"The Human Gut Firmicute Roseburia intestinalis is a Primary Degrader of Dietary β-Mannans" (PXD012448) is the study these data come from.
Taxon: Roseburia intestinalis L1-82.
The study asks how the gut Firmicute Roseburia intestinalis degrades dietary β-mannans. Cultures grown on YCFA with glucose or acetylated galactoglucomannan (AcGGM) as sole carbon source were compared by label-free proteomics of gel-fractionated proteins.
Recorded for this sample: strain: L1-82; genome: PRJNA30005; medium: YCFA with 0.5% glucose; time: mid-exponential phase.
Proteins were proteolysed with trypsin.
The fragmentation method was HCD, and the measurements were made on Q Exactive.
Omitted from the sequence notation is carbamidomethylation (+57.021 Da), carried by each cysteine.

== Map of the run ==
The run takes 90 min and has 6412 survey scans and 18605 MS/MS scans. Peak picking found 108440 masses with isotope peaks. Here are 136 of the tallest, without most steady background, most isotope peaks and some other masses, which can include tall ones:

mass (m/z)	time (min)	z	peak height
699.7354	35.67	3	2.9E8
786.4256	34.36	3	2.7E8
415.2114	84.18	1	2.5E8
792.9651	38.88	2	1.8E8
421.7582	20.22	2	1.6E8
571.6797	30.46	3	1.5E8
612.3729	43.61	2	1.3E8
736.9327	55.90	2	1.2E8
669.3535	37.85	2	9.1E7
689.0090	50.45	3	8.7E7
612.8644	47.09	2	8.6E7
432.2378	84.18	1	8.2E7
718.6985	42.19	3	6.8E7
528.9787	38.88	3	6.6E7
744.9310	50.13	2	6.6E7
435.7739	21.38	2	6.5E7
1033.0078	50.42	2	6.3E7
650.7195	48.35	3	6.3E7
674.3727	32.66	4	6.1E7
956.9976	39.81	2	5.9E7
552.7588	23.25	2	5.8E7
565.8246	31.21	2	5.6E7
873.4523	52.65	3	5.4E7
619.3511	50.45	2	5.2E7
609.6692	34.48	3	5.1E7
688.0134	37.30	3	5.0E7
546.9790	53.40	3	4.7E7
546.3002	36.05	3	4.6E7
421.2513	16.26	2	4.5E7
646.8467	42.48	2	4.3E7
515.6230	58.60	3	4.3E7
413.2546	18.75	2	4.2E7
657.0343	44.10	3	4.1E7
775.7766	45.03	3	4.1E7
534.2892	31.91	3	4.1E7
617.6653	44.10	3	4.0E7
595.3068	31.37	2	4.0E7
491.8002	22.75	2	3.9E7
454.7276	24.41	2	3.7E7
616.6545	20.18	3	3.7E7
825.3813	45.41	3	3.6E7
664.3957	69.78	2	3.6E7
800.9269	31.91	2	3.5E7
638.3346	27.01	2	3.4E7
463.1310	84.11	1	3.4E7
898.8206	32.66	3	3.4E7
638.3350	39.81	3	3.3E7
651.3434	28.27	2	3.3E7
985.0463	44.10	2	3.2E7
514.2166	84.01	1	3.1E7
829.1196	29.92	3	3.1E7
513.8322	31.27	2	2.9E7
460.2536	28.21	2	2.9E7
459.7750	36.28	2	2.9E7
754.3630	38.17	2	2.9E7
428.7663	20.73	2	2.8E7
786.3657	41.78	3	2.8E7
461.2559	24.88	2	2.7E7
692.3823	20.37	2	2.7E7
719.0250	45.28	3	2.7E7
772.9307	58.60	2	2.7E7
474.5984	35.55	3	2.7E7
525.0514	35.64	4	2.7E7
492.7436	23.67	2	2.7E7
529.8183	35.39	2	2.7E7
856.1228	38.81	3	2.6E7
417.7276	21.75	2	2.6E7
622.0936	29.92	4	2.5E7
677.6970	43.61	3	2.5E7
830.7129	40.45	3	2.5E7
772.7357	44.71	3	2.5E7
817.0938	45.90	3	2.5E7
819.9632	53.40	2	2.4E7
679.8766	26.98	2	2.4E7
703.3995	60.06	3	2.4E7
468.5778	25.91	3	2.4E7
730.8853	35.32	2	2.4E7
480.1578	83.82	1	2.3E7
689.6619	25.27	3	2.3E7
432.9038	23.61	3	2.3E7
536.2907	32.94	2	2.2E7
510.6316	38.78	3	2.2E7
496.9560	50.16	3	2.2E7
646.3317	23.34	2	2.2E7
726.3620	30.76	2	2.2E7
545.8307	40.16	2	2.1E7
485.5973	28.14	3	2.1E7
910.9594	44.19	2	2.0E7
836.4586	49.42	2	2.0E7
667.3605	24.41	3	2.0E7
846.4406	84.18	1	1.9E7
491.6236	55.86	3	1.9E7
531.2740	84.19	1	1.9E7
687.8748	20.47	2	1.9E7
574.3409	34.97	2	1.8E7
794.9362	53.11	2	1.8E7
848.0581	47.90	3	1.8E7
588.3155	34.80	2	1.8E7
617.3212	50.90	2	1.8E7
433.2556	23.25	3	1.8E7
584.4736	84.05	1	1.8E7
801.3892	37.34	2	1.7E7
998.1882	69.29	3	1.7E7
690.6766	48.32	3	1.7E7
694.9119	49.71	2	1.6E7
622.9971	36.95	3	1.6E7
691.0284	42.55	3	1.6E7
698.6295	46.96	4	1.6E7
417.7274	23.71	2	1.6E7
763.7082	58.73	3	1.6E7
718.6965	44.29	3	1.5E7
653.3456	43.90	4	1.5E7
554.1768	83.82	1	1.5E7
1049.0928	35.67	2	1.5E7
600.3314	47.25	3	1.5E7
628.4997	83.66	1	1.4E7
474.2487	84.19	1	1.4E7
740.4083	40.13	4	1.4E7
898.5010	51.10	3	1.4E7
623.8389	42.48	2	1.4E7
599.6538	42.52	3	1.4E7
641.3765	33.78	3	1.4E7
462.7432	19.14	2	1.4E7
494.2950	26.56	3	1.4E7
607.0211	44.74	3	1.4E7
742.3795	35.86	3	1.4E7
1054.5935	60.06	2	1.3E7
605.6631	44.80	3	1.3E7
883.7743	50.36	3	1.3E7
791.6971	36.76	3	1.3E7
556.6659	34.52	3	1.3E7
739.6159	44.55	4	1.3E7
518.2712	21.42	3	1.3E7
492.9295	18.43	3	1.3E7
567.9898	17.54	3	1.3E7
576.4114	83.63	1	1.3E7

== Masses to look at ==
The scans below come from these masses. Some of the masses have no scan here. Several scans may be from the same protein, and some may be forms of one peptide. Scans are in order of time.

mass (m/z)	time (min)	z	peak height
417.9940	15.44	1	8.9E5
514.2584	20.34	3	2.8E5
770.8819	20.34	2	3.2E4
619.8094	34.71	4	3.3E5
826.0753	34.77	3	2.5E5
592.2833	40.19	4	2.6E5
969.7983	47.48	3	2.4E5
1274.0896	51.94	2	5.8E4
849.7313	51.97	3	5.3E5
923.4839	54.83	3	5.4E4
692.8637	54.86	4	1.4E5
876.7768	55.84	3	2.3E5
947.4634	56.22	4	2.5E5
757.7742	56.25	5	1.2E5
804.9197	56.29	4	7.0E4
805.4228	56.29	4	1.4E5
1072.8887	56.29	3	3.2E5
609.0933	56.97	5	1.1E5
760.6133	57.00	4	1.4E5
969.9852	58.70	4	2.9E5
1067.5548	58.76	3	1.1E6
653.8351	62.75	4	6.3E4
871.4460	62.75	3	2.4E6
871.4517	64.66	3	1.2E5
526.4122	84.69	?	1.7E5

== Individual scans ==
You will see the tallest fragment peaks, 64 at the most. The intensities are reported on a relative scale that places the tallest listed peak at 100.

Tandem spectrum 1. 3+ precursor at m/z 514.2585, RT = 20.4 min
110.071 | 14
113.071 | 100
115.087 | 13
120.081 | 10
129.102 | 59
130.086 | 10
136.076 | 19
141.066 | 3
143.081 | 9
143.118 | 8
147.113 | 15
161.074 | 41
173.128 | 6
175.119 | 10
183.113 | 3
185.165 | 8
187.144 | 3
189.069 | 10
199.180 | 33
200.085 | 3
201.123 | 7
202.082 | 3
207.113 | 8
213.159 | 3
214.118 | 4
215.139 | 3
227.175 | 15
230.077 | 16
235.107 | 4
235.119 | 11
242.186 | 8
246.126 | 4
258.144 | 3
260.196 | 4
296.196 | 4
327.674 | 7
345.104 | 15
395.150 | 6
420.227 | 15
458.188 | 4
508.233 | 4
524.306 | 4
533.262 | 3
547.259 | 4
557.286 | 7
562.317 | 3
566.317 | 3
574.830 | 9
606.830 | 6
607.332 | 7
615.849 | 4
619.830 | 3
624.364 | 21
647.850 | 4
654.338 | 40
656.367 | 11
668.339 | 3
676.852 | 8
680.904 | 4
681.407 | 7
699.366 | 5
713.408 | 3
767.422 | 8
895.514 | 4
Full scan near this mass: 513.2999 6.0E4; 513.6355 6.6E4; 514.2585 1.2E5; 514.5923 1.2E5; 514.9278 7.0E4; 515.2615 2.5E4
Assigned peaks:
y1: 147.113
y2: 260.196
y3: 420.227
y4: 557.286
y5: 654.338
y5^2: 327.674
y6: 767.422
y7: 895.514
y9^2: 562.317
y10^2: 619.830
y11^2: 676.852
b2: 189.069
y1-H2O: 129.102
y1-NH3: 130.086
y2-H2O: 242.186
y11-NH3^2: 668.339
a2: 161.074
internal-NDD: 345.104
internal-PHC: 395.150
internal-NDDL: 458.188
internal-IPHC: 508.233
imm(H): 110.071
Suggested sequence: GMNDDLKIPHCIK (prob. 0.99)
Protein: Alcohol dehydrogenase, iron-dependent (adhE, C7GES6)

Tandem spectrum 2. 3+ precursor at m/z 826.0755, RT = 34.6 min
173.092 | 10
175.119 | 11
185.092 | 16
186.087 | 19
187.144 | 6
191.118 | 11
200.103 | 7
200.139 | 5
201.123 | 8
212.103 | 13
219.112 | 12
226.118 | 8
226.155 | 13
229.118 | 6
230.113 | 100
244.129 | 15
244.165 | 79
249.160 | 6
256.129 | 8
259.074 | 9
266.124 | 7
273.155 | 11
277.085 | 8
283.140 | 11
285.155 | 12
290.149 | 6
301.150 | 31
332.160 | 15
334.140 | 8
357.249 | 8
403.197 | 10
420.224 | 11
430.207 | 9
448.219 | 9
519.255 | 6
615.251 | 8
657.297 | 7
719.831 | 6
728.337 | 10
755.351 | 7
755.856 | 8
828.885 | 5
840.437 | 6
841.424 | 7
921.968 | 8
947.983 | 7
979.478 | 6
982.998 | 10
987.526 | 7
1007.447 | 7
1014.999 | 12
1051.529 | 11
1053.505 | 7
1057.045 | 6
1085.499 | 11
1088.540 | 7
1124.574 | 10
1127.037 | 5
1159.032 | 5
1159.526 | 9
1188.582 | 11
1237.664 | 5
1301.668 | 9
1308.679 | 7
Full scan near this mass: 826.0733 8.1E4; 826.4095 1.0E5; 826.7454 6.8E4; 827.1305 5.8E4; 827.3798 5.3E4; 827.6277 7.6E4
Assigned peaks:
y2: 244.165
y3: 357.249
y10: 1051.529
y11: 1188.582
y12: 1301.668
y16^2: 840.437
y17^2: 921.968
y18^2: 979.478
y19^2: 1014.999
y20^2: 1088.540
b3: 230.113
b4: 301.150
b5: 448.219
b6: 519.255
y2-H2O: 226.155
y10-CH4SO: 987.526
y12-CH4SO: 1237.664
y19-CH4SO^2: 982.998
b3-H2O: 212.103
b4-H2O: 283.140
b5-H2O: 430.207
a4: 273.155
a5: 420.224
internal-AN: 186.087
internal-AF-CO: 191.118
internal-GAA: 200.103
internal-AF: 219.112
internal-GAH: 266.124
internal-AAF: 290.149
internal-FAD: 334.140
Suggested sequence: TGAAFADYGAHIIHGAANAM(ox)YLPK (prob. 0.90)
Protein: Alcohol dehydrogenase, iron-dependent (adhE, C7GES6)

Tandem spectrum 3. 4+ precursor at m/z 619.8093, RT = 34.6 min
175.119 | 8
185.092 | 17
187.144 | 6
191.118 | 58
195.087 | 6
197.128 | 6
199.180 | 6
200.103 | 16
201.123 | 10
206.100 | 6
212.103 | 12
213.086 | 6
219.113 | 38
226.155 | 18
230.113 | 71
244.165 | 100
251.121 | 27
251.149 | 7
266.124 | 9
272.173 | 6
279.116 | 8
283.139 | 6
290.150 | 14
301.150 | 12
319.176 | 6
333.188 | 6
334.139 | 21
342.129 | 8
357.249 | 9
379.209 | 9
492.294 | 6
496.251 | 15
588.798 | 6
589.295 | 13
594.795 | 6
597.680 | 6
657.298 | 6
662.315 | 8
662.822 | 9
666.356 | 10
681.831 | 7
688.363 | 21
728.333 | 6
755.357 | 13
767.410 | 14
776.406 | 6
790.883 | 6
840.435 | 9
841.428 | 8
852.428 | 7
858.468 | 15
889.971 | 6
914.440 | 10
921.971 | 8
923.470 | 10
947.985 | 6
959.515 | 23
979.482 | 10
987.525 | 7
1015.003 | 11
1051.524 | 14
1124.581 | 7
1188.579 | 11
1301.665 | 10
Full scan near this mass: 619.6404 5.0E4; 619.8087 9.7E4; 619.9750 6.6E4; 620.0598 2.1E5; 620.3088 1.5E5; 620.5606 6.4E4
The same neutral mass as scan 2, in a different charge state and at about the same time. Shared peaks include scan 2's y3, y10, y11, y12, y16^2, y17^2, y18^2 and y19^2.
Assigned peaks:
y2: 244.165
y3: 357.249
y7: 852.428
y8: 923.470
y10: 1051.524
y11: 1188.579
y11^2: 594.795
y12: 1301.665
y14^2: 776.406
y16^2: 840.435
y17^2: 921.971
y18^2: 979.482
y19^2: 1015.003
b3: 230.113
b4: 301.150
y2-H2O: 226.155
y10-CH4SO: 987.525
y11-CH4SO: 1124.581
y17-CH4SO^2: 889.971
b3-H2O: 212.103
b4-H2O: 283.139
internal-GAA: 200.103
internal-GAH: 266.124
internal-AAF: 290.150
internal-FAD: 334.139
internal-GAHI: 379.209
Suggested sequence: TGAAFADYGAHIIHGAANAM(ox)YLPK (prob. 0.99)
Protein: Alcohol dehydrogenase, iron-dependent (adhE, C7GES6)
Likely also present: ETELGTVNVM(ox)TGIYTGR/3 at m/z 619.64, with y1 175.119, y3 333.188, y4 496.251, y6 666.356, y8 914.440

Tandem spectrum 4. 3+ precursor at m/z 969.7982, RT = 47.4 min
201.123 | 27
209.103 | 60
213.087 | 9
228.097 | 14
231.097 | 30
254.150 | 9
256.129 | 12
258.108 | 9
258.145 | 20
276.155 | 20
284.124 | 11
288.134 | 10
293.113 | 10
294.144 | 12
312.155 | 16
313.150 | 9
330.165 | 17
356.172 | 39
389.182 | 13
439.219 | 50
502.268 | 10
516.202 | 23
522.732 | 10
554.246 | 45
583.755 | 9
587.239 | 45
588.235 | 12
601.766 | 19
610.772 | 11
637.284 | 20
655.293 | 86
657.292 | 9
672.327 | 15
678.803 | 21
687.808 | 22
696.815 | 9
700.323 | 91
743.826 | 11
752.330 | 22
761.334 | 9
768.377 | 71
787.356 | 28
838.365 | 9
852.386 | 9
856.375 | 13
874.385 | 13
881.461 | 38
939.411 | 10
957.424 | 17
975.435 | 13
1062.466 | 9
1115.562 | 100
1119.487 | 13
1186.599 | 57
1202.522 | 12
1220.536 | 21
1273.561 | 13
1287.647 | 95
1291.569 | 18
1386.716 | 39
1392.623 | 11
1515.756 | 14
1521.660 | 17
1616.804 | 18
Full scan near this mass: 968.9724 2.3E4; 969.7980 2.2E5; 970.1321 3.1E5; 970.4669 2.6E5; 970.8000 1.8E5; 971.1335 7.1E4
Assigned peaks:
y2: 276.155
y3: 439.219
y4: 554.246
y5: 655.293
y6: 768.377
y7: 881.461
y9: 1115.562
y10: 1186.599
y11: 1287.647
y12: 1386.716
y13: 1515.756
y14: 1616.804
b2: 209.103
b3: 356.172
b4: 516.202
b5: 587.239
b6: 700.323
b7: 787.356
b8: 874.385
b9: 975.435
b10: 1062.466
b11: 1119.487
b12: 1220.536
b12^2: 610.772
b13: 1291.569
b14: 1392.623
b14^2: 696.815
b15: 1521.660
b15^2: 761.334
y2-H2O: 258.145
y5-H2O: 637.284
b8-H2O: 856.375
b9-H2O: 957.424
b10-H2O^2: 522.732
b12-H2O: 1202.522
b12-H2O^2: 601.766
b13-H2O: 1273.561
b14-H2O^2: 687.808
b15-H2O^2: 752.330
b17-H2O^2: 852.386
a6: 672.327
internal-IS: 201.123
internal-TE-H2O: 213.087
internal-TE: 231.097
internal-YE: 293.113
internal-TEV-H2O: 312.155
internal-TEV: 330.165
Suggested sequence: AHFCAISSTSGTATEVTAFSIITDYEK (prob. 0.99)
Protein: Alcohol dehydrogenase, iron-dependent (adhE, C7GES6)

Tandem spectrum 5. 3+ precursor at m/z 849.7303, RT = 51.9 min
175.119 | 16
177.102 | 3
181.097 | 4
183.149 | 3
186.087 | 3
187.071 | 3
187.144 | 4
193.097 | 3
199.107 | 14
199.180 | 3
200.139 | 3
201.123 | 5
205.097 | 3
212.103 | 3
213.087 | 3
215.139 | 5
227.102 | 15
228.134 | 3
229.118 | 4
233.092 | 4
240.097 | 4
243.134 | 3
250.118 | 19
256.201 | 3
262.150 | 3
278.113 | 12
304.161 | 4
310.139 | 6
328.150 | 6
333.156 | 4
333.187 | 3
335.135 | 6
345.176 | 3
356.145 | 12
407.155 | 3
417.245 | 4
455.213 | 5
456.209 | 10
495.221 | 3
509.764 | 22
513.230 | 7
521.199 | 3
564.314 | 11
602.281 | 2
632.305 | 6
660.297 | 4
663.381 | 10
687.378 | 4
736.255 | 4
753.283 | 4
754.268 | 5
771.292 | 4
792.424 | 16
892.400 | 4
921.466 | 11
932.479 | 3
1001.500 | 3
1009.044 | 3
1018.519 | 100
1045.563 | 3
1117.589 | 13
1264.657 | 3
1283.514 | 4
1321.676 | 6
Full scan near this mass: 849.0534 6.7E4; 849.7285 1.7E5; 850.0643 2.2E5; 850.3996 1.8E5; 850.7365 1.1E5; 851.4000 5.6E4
Assigned peaks:
y1: 175.119
y2: 304.161
y3: 417.245
y4: 564.314
y5: 663.381
y6: 792.424
y7: 921.466
y8: 1018.519
y8^2: 509.764
y9: 1117.589
y10: 1264.657
y11: 1321.676
b2: 278.113
b3: 335.135
b5: 521.199
b7: 771.292
b12: 1283.514
y8-NH3: 1001.500
b7-H2O: 753.283
b7-NH3: 754.268
a2: 250.118
internal-GF-CO: 177.102
internal-PT-H2O: 181.097
internal-QG: 186.087
internal-AD: 187.071
internal-PT: 199.107
internal-EV-CO: 201.123
internal-GF: 205.097
internal-LE-CO: 215.139
internal-PE: 227.102
internal-EV: 229.118
internal-LE: 243.134
internal-PTE-H2O: 310.139
internal-PTE: 328.150
internal-QGF: 333.156
internal-PEE: 356.145
internal-YGAD: 407.155
internal-VPEE: 455.213
internal-PTEQ: 456.209
internal-PTEQG: 513.230
internal-PEEVF: 602.281
internal-PTEQGF: 660.297
Suggested sequence: NYGADSYPTEQGFVPEEVFLER (prob. 0.99)
Protein: Alcohol dehydrogenase, iron-dependent (adhE, C7GES6)

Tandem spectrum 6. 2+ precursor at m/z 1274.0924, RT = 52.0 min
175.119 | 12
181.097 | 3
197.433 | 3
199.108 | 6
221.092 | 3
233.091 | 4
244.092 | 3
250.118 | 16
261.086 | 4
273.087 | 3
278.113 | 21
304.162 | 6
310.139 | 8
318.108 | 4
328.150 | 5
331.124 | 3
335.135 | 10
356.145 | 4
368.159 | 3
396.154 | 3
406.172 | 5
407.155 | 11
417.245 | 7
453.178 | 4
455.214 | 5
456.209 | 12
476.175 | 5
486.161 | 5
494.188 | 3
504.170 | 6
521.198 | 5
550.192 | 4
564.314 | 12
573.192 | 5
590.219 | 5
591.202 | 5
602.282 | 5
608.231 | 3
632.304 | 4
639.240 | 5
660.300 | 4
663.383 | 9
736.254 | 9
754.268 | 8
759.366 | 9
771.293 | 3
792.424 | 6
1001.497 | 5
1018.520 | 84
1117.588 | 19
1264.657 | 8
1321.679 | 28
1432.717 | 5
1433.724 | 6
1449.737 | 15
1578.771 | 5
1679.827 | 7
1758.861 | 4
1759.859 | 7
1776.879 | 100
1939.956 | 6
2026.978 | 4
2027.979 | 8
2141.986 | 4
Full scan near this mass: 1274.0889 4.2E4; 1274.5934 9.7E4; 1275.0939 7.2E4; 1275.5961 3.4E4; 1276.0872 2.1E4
The same neutral mass as scan 5, in a different charge state and at about the same time. Shared peaks include scan 5's y3, y4, y5, y6, y8, y9, y10 and y11.
Assigned peaks:
y1: 175.119
y2: 304.162
y3: 417.245
y4: 564.314
y5: 663.383
y6: 792.424
y8: 1018.520
y9: 1117.588
y10: 1264.657
y11: 1321.679
y12: 1449.737
y13: 1578.771
y14: 1679.827
y15: 1776.879
y16: 1939.956
y17: 2026.978
y18: 2141.986
b2: 278.113
b3: 335.135
b4: 406.172
b5: 521.198
b6: 608.231
b7: 771.293
y8-NH3: 1001.497
y12-NH3: 1432.717
y15-H2O: 1758.861
y15-NH3: 1759.859
b2-NH3: 261.086
b3-NH3: 318.108
b5-NH3: 504.170
b6-H2O: 590.219
b6-NH3: 591.202
b7-NH3: 754.268
a2: 250.118
internal-PT-H2O: 181.097
internal-PT: 199.108
internal-YG: 221.092
internal-GAD: 244.092
internal-PTE-H2O: 310.139
internal-PTE: 328.150
internal-GADS: 331.124
internal-PEE: 356.145
internal-YGAD: 407.155
internal-VPEE: 455.214
internal-PTEQ: 456.209
internal-PEEVF: 602.282
internal-PTEQGF: 660.300
y12-NH3 iso1: 1433.724
y17 iso1: 2027.979
Suggested sequence: NYGADSYPTEQGFVPEEVFLER (prob. 0.99)
Protein: Alcohol dehydrogenase, iron-dependent (adhE, C7GES6)

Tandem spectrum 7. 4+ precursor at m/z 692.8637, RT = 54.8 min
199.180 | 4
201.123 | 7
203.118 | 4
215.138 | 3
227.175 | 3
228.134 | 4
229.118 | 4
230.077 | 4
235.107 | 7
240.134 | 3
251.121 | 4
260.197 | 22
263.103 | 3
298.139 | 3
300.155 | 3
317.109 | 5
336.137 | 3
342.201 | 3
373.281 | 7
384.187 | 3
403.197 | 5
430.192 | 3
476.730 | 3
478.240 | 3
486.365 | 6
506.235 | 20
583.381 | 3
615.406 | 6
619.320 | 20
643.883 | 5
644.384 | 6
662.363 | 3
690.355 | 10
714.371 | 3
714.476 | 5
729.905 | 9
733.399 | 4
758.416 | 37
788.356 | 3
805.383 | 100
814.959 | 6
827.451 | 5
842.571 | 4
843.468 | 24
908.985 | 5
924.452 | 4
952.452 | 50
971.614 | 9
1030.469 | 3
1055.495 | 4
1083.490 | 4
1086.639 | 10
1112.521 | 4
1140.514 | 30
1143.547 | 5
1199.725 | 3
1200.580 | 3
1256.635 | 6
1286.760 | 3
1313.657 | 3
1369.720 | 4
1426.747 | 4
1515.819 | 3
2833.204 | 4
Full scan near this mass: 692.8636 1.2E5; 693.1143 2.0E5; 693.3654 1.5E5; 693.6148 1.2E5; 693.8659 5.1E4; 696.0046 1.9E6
Assigned peaks:
y2: 260.197
y3: 373.281
y4: 486.365
y5: 615.406
y6: 714.476
y7: 842.571
y8: 971.614
y9: 1086.639
y10: 1199.725
y11: 1286.760
y11^2: 643.883
y13^2: 729.905
y14: 1515.819
y14^2: 758.416
y15^2: 814.959
y16^2: 843.468
y17^2: 908.985
b4: 506.235
b5: 619.320
b6: 690.355
b7: 805.383
b7^2: 403.197
b8: 952.452
b8^2: 476.730
b9: 1083.490
b10: 1140.514
b7-NH3: 788.356
a4: 478.240
a6: 662.363
a8: 924.452
a9: 1055.495
a10: 1112.521
internal-LL-CO: 199.180
internal-SL: 201.123
internal-LL: 227.175
internal-GLG: 228.134
internal-LD: 229.118
internal-GGD: 230.077
internal-DF-CO: 235.107
internal-DF: 263.103
internal-GEI: 300.155
internal-GGDS: 317.109
internal-FMG: 336.137
internal-VEL: 342.201
y11^2 iso1: 644.384
Suggested sequence: RYGEIADFMGLGGDSLDEKVELLIK (prob. 0.99)
Protein: Alcohol dehydrogenase, iron-dependent (adhE, C7GES6)

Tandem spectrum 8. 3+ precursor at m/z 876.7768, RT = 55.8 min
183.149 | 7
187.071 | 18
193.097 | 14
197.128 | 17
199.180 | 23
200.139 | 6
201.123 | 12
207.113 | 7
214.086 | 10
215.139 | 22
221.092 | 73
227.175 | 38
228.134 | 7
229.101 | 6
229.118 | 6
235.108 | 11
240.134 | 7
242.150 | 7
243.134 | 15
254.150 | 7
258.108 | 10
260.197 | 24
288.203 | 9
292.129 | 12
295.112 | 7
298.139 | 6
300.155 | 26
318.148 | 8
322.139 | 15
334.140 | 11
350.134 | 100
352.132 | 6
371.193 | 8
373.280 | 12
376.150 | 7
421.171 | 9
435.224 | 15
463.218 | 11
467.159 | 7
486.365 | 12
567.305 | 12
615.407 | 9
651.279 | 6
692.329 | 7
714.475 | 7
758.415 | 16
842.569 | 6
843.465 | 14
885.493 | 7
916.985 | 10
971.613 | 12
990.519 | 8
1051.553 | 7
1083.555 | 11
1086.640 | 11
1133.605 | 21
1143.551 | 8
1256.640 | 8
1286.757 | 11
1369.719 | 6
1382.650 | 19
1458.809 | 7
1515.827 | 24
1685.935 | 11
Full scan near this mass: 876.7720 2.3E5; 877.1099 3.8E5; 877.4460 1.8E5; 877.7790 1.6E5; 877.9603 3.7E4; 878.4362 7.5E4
Compared with scan 7, this peptide measures about 140.12 Da lighter. Recurring here: that scan's y6, y7, y8, y9, y11, y14, y14^2 and y16^2.
Assigned peaks:
y2: 260.197
y3: 373.280
y4: 486.365
y5: 615.407
y6: 714.475
y7: 842.569
y8: 971.613
y9: 1086.640
y11: 1286.757
y13: 1458.809
y14: 1515.827
y14^2: 758.415
y16: 1685.935
y16^2: 843.465
y17^2: 916.985
y18^2: 990.519
y20^2: 1083.555
b2: 221.092
b3: 350.134
b4: 463.218
y20-CH4SO^2: 1051.553
a2: 193.097
a3: 322.139
a4: 435.224
internal-GE: 187.071
internal-LL-CO: 199.180
internal-SL: 201.123
internal-EI-CO: 215.139
internal-LL: 227.175
internal-GLG: 228.134
internal-LD: 229.118
internal-EI: 243.134
internal-FM(ox): 295.112
internal-GEI: 300.155
internal-M(ox)GL: 318.148
internal-ADF: 334.140
internal-FM(ox)G: 352.132
internal-GEIA: 371.193
internal-DFM(ox)G: 467.159
Suggested sequence: YGEIADFM(ox)GLGGDSLDEKVELLIK (prob. 0.99)
Protein: Alcohol dehydrogenase, iron-dependent (adhE, C7GES6)

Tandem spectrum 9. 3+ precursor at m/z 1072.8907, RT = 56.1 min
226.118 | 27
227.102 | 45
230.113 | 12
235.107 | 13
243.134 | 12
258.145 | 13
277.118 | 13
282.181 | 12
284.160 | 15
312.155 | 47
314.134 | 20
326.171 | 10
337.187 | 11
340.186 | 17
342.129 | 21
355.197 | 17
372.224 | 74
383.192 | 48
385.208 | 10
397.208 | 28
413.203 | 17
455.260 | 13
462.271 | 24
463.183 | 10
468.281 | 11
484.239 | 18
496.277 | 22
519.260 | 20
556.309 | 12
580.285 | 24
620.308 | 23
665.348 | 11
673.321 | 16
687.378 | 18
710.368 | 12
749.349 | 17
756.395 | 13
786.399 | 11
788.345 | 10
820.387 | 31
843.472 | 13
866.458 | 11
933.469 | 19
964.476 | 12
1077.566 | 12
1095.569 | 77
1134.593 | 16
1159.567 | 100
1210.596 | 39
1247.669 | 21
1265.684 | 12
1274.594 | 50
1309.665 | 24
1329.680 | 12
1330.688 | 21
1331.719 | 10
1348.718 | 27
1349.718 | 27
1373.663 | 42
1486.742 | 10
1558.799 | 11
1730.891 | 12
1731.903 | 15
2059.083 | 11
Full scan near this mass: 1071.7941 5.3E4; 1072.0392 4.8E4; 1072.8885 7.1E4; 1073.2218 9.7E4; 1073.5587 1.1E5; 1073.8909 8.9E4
Assigned peaks:
y3: 372.224
y4: 519.260
y5: 620.308
y6: 749.349
y7: 820.387
y8: 933.469
y10: 1159.567
y10^2: 580.285
y11: 1274.594
y12: 1373.663
y13: 1486.742
b4: 462.271
b10: 1134.593
b11: 1247.669
b12: 1348.718
b16: 1730.891
y2-NH3: 258.145
y3-NH3: 355.197
y4-CH4SO: 455.260
y5-CH4SO: 556.309
y10-CH4SO: 1095.569
y11-CH4SO: 1210.596
y12-CH4SO: 1309.665
b3-NH3: 282.181
internal-PQ: 226.118
internal-PE: 227.102
internal-EI: 243.134
internal-FE: 277.118
internal-PDV: 312.155
internal-TPD: 314.134
internal-PEL: 340.186
internal-DPE: 342.129
internal-PDVA: 383.192
internal-PIAD: 397.208
internal-TPDV: 413.203
internal-ADFE: 463.183
internal-PDVAI: 496.277
internal-PIADFE: 673.321
b12 iso1: 1349.718
b16 iso1: 1731.903
Suggested sequence: GIKYPIADFEITPDVAIVDPELAETM(ox)PQK (prob. 0.99)
Protein: Alcohol dehydrogenase, iron-dependent (adhE, C7GES6)

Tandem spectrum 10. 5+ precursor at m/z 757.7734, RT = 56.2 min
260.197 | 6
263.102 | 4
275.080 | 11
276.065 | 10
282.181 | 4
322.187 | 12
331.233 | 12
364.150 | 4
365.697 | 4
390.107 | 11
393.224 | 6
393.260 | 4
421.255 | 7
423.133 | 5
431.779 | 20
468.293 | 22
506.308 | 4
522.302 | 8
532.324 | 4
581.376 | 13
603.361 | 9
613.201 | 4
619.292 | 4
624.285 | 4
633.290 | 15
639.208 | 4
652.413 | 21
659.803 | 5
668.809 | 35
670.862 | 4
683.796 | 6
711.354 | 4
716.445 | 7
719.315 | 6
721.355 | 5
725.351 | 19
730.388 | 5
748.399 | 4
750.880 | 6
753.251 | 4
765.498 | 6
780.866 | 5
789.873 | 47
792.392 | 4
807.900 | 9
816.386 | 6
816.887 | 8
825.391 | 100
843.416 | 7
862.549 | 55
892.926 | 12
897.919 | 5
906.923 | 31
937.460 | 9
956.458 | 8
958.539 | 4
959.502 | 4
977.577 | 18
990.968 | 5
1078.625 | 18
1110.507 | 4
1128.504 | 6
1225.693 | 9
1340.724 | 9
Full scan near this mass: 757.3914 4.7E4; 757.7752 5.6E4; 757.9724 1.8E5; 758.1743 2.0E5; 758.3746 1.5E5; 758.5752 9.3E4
Assigned peaks:
y2: 260.197
y3: 331.233
y4: 468.293
y5: 581.376
y6: 652.413
y7: 765.498
y8: 862.549
y8^2: 431.779
y9: 977.577
y10: 1078.625
y11: 1225.693
y12: 1340.724
y12^2: 670.862
y13^2: 750.880
y14^2: 807.900
y15^2: 843.416
y17^2: 937.460
b4: 421.255
b5: 522.302
b8: 825.391
b12^2: 633.290
b13^2: 668.809
b14^2: 725.351
b15^2: 789.873
b17^2: 906.923
b18^2: 956.458
b11-H2O: 1110.507
b12-H2O^2: 624.285
b13-H2O^2: 659.803
b15-H2O^2: 780.866
b16-H2O^2: 816.386
b17-H2O^2: 897.919
b19-H2O^2: 990.968
a4: 393.260
internal-DF: 263.102
internal-NC: 275.080
internal-CD: 276.065
internal-PLA: 282.181
internal-HAI: 322.187
internal-EAY: 364.150
internal-NCD: 390.107
internal-ALHA: 393.224
internal-CDF: 423.133
internal-PLALH: 532.324
internal-PLALHA: 603.361
b16-H2O^2 iso1: 816.887
Suggested sequence: LVAHTGMDAMTHAIEAYVSTANCDFTDPLALHAIK (prob. 0.99)
Protein: Alcohol dehydrogenase, iron-dependent (adhE, C7GES6)

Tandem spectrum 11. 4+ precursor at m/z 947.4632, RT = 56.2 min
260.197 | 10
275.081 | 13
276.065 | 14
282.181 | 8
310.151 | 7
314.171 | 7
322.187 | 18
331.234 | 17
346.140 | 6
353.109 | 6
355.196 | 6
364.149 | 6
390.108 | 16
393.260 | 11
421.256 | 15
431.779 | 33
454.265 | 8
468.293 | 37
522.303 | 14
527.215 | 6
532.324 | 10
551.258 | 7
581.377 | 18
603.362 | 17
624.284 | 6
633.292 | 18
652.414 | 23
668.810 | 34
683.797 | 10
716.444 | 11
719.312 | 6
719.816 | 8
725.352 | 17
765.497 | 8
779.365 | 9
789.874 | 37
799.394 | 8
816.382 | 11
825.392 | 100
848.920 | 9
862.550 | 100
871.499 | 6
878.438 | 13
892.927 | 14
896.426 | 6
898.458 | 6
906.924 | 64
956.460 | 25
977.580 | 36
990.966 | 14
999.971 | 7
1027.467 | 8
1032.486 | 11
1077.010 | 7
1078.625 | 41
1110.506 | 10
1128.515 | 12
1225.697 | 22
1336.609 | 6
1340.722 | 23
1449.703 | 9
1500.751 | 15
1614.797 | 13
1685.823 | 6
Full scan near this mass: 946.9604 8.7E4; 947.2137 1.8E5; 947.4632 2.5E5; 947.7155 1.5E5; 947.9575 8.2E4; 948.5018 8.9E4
Assigned peaks:
y2: 260.197
y3: 331.234
y4: 468.293
y5: 581.377
y6: 652.414
y7: 765.497
y8: 862.550
y8^2: 431.779
y9: 977.580
y10: 1078.625
y11: 1225.697
y12: 1340.722
y13: 1500.751
y14: 1614.797
y15: 1685.823
b4: 421.256
b5: 522.303
b8: 825.392
b9: 896.426
b10: 1027.467
b11: 1128.515
b12^2: 633.292
b13: 1336.609
b13^2: 668.810
b14: 1449.703
b14^2: 725.352
b15^2: 789.874
b17^2: 906.924
b18^2: 956.460
b19^2: 999.971
y14-NH3^2: 799.394
b11-H2O: 1110.506
b12-H2O^2: 624.284
b16-H2O^2: 816.382
b19-H2O^2: 990.966
b21-H2O^2: 1077.010
a4: 393.260
internal-NC: 275.081
internal-CD: 276.065
internal-PLA: 282.181
internal-AHT: 310.151
internal-AIE: 314.171
internal-HAI: 322.187
internal-EAY-H2O: 346.140
internal-EAY: 364.149
internal-NCD: 390.108
internal-PLALH: 532.324
internal-PLALHA: 603.362
Suggested sequence: LVAHTGMDAMTHAIEAYVSTANCDFTDPLALHAIK as its M+2 isotope (prob. 0.99)
Protein: Alcohol dehydrogenase, iron-dependent (adhE, C7GES6)

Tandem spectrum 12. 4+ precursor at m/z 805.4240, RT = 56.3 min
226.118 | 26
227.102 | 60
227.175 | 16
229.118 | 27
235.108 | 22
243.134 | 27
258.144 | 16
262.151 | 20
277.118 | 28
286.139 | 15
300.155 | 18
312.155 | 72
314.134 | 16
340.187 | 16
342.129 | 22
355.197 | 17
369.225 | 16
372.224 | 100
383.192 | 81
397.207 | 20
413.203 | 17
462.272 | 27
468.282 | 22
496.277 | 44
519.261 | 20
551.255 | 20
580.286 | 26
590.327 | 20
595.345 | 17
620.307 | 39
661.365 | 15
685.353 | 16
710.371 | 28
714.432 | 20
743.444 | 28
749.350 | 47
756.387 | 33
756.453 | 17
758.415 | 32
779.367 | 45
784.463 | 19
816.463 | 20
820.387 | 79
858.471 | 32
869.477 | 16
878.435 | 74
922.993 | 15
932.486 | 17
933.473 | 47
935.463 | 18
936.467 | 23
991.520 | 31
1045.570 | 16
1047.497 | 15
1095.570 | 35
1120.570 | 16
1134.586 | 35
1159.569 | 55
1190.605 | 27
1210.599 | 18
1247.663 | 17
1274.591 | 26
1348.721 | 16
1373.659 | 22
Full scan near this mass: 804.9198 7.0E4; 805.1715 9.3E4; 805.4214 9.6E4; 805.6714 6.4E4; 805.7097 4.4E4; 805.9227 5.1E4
Assigned peaks:
y3: 372.224
y4: 519.261
y5: 620.307
y6: 749.350
y7: 820.387
y8: 933.473
y10: 1159.569
y10^2: 580.286
y11: 1274.591
y12: 1373.659
b4: 462.272
b7: 743.444
b8: 858.471
b10: 1134.586
b11: 1247.663
b12: 1348.721
y2-NH3: 258.144
y3-NH3: 355.197
y6-CH4SO: 685.353
y7-CH4SO: 756.387
y8-CH4SO: 869.477
y10-CH4SO: 1095.570
y11-CH4SO: 1210.599
internal-DVA: 286.139
internal-IAD: 300.155
internal-PDV: 312.155
internal-TPD: 314.134
internal-PEL: 340.187
internal-DPE: 342.129
internal-PDVA: 383.192
internal-PIAD: 397.207
internal-TPDV: 413.203
internal-PDVAI: 496.277
internal-PDVAIV: 595.345
Suggested sequence: GIKYPIADFEITPDVAIVDPELAETM(ox)PQK as its M+2 isotope (prob. 0.99)
Protein: Alcohol dehydrogenase, iron-dependent (adhE, C7GES6)

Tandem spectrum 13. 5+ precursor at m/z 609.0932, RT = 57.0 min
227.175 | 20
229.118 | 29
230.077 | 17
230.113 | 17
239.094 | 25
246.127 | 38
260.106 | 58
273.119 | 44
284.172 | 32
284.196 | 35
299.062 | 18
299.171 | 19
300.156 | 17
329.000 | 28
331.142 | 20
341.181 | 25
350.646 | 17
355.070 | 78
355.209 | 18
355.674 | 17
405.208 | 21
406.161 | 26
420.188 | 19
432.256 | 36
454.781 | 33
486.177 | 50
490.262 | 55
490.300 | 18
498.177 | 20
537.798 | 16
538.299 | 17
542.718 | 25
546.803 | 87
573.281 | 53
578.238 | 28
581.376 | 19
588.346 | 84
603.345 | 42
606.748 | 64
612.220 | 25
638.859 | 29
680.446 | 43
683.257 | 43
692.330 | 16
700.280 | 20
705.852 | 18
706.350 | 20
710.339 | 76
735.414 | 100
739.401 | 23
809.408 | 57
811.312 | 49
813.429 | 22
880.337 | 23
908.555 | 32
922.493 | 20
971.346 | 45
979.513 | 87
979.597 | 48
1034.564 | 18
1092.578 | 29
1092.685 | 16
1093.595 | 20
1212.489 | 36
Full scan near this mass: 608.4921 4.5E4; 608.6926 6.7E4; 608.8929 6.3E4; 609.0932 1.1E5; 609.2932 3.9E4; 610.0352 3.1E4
Assigned peaks:
y2: 284.172
y3: 355.209
y5: 573.281
y6: 710.339
y6^2: 355.674
y7: 809.408
y7^2: 405.208
y8: 922.493
y9: 979.513
y9^2: 490.262
y10^2: 546.803
y11^2: 603.345
y12^2: 638.859
y14^2: 739.401
b2: 230.077
b4: 498.177
b5: 612.220
b6: 683.257
b7: 811.312
b7^2: 406.161
b8: 971.346
b8^2: 486.177
b9^2: 542.718
b10^2: 578.238
b11: 1212.489
b11^2: 606.748
y6-H2O: 692.330
y10-H2O^2: 537.798
internal-LL: 227.175
internal-AGM: 260.106
internal-SNA: 273.119
internal-LLG: 284.196
internal-NAL: 299.171
internal-AGMA: 331.142
internal-AFSN: 420.188
y10-H2O^2 iso1: 538.299
Suggested sequence: DNMHNAQCLAGMAFSNALLGIVHSMAHK as its M+3 isotope (prob. 0.90); or DNMHNAQCLAGMAFSN(deam)ALLGIVHSMAHK as its M+2 isotope (prob. 0.05)
Protein: Alcohol dehydrogenase, iron-dependent (adhE, C7GES6)

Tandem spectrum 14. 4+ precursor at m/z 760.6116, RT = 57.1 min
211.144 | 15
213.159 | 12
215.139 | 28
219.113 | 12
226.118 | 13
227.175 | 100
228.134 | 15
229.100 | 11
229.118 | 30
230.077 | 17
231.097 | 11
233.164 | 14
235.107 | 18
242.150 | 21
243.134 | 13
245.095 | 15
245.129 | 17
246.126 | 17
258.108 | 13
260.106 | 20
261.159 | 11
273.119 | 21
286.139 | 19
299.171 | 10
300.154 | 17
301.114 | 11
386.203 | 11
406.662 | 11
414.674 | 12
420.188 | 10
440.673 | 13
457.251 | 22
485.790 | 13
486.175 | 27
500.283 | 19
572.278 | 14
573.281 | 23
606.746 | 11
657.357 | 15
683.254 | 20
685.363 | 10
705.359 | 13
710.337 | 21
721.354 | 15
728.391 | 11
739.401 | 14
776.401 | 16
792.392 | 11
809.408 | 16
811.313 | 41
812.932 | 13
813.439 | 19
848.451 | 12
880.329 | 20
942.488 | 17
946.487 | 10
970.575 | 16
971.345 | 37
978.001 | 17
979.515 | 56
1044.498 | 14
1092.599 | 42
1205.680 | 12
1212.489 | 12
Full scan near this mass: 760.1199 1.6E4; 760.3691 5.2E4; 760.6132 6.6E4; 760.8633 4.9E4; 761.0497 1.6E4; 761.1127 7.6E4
Assigned peaks:
y5: 573.281
y6: 710.337
y7: 809.408
y9: 979.515
y10: 1092.599
y11: 1205.680
y14^2: 739.401
y15^2: 812.932
y16^2: 848.451
y18^2: 942.488
y19^2: 978.001
b2: 230.077
b6: 683.254
b7: 811.313
b8: 971.345
b8^2: 486.175
b11: 1212.489
b11^2: 606.746
internal-LAG: 242.150
internal-AGM: 260.106
internal-SNA: 273.119
internal-NAL: 299.171
internal-SNAL: 386.203
internal-AFSN: 420.188
y15^2 iso1: 813.439
Suggested sequence: DNMHNAQCLAGMAFSNALLGIVHSMAHK as its M+1 isotope (prob. 0.99)
Protein: Alcohol dehydrogenase, iron-dependent (adhE, C7GES6)

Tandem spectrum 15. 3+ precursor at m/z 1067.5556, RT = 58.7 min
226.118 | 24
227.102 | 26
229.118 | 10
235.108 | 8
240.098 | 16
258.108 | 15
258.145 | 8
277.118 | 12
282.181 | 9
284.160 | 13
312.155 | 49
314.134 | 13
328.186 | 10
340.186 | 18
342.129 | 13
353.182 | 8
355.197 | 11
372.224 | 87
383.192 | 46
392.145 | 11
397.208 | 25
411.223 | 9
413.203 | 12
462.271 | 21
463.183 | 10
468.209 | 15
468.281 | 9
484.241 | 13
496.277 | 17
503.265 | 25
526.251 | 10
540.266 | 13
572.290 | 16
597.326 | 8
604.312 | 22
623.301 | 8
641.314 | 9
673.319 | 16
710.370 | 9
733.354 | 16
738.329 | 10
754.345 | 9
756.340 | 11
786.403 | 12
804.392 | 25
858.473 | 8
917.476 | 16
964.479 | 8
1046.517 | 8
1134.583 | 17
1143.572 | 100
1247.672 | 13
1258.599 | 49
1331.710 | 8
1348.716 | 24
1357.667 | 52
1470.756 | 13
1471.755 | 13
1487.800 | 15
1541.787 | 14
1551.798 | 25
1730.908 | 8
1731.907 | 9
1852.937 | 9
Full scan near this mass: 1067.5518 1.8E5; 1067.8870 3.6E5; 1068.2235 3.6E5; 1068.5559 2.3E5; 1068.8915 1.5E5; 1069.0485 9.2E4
Compared with scan 9, this peptide measures about 16.01 Da lighter. The peaks in common include that scan's b4, b10, b11, b12, b16 and y3. Shifted by that mass: scan 9's y4 to 503.265, y5 to 604.312, y6 to 733.354, y7 to 804.392, y8 to 917.476.
Assigned peaks:
y3: 372.224
y4: 503.265
y5: 604.312
y6: 733.354
y7: 804.392
y8: 917.476
y9: 1046.517
y10: 1143.572
y10^2: 572.290
y11: 1258.599
y12: 1357.667
y13: 1470.756
y14: 1541.787
y17: 1852.937
b4: 462.271
b8: 858.473
b10: 1134.583
b11: 1247.672
b12: 1348.716
b16: 1730.908
y2-NH3: 258.145
y3-NH3: 355.197
b3-NH3: 282.181
internal-PQ: 226.118
internal-PE: 227.102
internal-FE: 277.118
internal-PDV: 312.155
internal-TPD: 314.134
internal-IVD: 328.186
internal-PEL: 340.186
internal-DPE: 342.129
internal-PDVA: 383.192
internal-DFE: 392.145
internal-PIAD: 397.208
internal-PELA: 411.223
internal-TPDV: 413.203
internal-ADFE: 463.183
internal-PDVAI: 496.277
internal-PELAE: 540.266
internal-PELAET: 641.314
internal-PIADFE: 673.319
y13 iso1: 1471.755
b16 iso1: 1731.907
Suggested sequence: GIKYPIADFEITPDVAIVDPELAETMPQK (prob. 0.99)
Protein: Alcohol dehydrogenase, iron-dependent (adhE, C7GES6)

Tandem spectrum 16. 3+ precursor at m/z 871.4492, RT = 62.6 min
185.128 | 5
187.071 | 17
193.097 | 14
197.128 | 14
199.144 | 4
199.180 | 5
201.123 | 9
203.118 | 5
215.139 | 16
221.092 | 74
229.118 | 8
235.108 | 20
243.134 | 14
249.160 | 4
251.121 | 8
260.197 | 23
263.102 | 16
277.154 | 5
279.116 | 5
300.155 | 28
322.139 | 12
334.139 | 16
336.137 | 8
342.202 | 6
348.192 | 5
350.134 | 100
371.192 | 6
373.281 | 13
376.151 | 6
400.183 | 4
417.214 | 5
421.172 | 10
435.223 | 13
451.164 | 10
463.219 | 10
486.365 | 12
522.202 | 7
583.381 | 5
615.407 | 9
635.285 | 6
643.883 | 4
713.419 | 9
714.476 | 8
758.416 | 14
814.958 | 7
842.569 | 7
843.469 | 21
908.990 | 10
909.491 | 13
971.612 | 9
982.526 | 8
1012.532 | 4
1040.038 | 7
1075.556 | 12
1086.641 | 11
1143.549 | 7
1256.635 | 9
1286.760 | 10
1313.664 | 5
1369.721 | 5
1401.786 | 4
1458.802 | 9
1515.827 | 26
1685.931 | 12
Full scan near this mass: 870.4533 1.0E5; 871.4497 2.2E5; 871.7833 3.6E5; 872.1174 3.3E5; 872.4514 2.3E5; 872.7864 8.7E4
Relative to scan 8, the neutral mass is about 15.98 Da lighter. The peaks in common include that scan's y8, y9, y11, y13, y14, y14^2, y16 and y16^2. Shifted by that mass, divided by the ion's charge: scan 8's y17^2 to 908.990, y18^2 to 982.526, y20^2 to 1075.556.
Assigned peaks:
y2: 260.197
y3: 373.281
y4: 486.365
y5: 615.407
y6: 714.476
y7: 842.569
y8: 971.612
y9: 1086.641
y11: 1286.760
y11^2: 643.883
y12: 1401.786
y13: 1458.802
y14: 1515.827
y14^2: 758.416
y15^2: 814.958
y16: 1685.931
y16^2: 843.469
y17^2: 908.990
y18^2: 982.526
y19^2: 1040.038
y20^2: 1075.556
b2: 221.092
b3: 350.134
b4: 463.219
a2: 193.097
a3: 322.139
a4: 435.223
internal-IA: 185.128
internal-GE: 187.071
internal-SL: 201.123
internal-EI-CO: 215.139
internal-LD: 229.118
internal-DF-CO: 235.108
internal-EI: 243.134
internal-FM-CO: 251.121
internal-DF: 263.102
internal-FM: 279.116
internal-GEI: 300.155
internal-ADF: 334.139
internal-FMG: 336.137
internal-VEL: 342.202
internal-GEIA: 371.192
internal-DFMG: 451.164
y17^2 iso1: 909.491
Suggested sequence: YGEIADFMGLGGDSLDEKVELLIK (prob. 0.99)
Protein: Alcohol dehydrogenase, iron-dependent (adhE, C7GES6)

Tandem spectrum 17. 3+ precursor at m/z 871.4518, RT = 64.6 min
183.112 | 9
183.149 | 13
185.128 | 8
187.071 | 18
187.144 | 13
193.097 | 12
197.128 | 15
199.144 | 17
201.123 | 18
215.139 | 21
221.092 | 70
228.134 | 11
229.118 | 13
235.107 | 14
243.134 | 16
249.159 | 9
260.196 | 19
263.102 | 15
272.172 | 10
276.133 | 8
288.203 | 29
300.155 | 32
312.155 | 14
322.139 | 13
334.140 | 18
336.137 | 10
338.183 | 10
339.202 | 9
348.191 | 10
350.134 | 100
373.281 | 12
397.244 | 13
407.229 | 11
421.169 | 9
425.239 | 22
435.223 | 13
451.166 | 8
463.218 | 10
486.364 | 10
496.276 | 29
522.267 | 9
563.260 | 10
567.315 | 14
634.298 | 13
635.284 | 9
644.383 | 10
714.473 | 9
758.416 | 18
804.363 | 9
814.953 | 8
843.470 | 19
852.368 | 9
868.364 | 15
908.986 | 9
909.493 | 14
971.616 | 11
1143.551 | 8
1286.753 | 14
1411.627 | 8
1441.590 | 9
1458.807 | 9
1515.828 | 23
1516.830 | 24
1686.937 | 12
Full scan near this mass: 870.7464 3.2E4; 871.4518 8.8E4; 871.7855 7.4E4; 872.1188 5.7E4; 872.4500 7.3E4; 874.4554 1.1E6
The same precursor as scan 16, but 2 min later. Shared peaks include scan 16's y8, y11, y13, y14, y14^2, y15^2, y16^2 and y17^2.
Assigned peaks:
y2: 260.196
y3: 373.281
y3^2: 187.144
y4: 486.364
y6: 714.473
y8: 971.616
y11: 1286.753
y13: 1458.807
y14: 1515.828
y14^2: 758.416
y15^2: 814.953
y16^2: 843.470
y17^2: 908.986
b2: 221.092
b3: 350.134
b4: 463.218
a2: 193.097
a3: 322.139
a4: 435.223
internal-GLG: 228.134
internal-GEI: 300.155
internal-ADF: 334.140
internal-FMG: 336.137
internal-DFMG: 451.166
y17^2 iso1: 909.493
y14 iso1: 1516.830
Suggested sequence: YGEIADFMGLGGDSLDEKVELLIK (prob. 0.90)
Protein: Alcohol dehydrogenase, iron-dependent (adhE, C7GES6)

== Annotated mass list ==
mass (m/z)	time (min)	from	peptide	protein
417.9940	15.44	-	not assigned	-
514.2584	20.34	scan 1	GMNDDLKIPHCIK	adhE
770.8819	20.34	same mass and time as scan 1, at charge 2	GMNDDLKIPHCIK	adhE
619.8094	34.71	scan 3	TGAAFADYGAHIIHGAANAM(ox)YLPK	adhE
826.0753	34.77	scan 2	TGAAFADYGAHIIHGAANAM(ox)YLPK	adhE
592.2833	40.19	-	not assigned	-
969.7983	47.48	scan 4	AHFCAISSTSGTATEVTAFSIITDYEK	adhE
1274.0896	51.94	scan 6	NYGADSYPTEQGFVPEEVFLER	adhE
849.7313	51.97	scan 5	NYGADSYPTEQGFVPEEVFLER	adhE
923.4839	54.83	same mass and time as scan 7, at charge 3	RYGEIADFMGLGGDSLDEKVELLIK	adhE
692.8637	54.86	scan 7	RYGEIADFMGLGGDSLDEKVELLIK	adhE
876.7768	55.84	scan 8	YGEIADFM(ox)GLGGDSLDEKVELLIK	adhE
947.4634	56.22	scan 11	LVAHTGMDAMTHAIEAYVSTANCDFTDPLALHAIK as its M+2 isotope	adhE
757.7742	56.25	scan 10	LVAHTGMDAMTHAIEAYVSTANCDFTDPLALHAIK	adhE
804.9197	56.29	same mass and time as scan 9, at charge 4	GIKYPIADFEITPDVAIVDPELAETM(ox)PQK	adhE
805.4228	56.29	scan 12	GIKYPIADFEITPDVAIVDPELAETM(ox)PQK as its M+2 isotope	adhE
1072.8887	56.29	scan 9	GIKYPIADFEITPDVAIVDPELAETM(ox)PQK	adhE
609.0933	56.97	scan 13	DNMHNAQCLAGMAFSNALLGIVHSMAHK as its M+3 isotope	adhE
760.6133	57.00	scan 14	DNMHNAQCLAGMAFSNALLGIVHSMAHK as its M+1 isotope	adhE
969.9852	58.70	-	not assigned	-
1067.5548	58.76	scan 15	GIKYPIADFEITPDVAIVDPELAETMPQK	adhE
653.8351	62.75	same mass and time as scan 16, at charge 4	YGEIADFMGLGGDSLDEKVELLIK	adhE
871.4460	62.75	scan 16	YGEIADFMGLGGDSLDEKVELLIK	adhE
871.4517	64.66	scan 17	YGEIADFMGLGGDSLDEKVELLIK	adhE
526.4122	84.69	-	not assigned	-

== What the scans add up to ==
- Scans 1, 2, 3, 4, 5, 6, 7, 8, 9, 10, 11, 12, 13, 14, 15, 16 and 17: 9 peptides of Alcohol dehydrogenase, iron-dependent (adhE, C7GES6). These scans cover residues 129-219, 237-288, 302-326 and 330-364 of its 405 residues.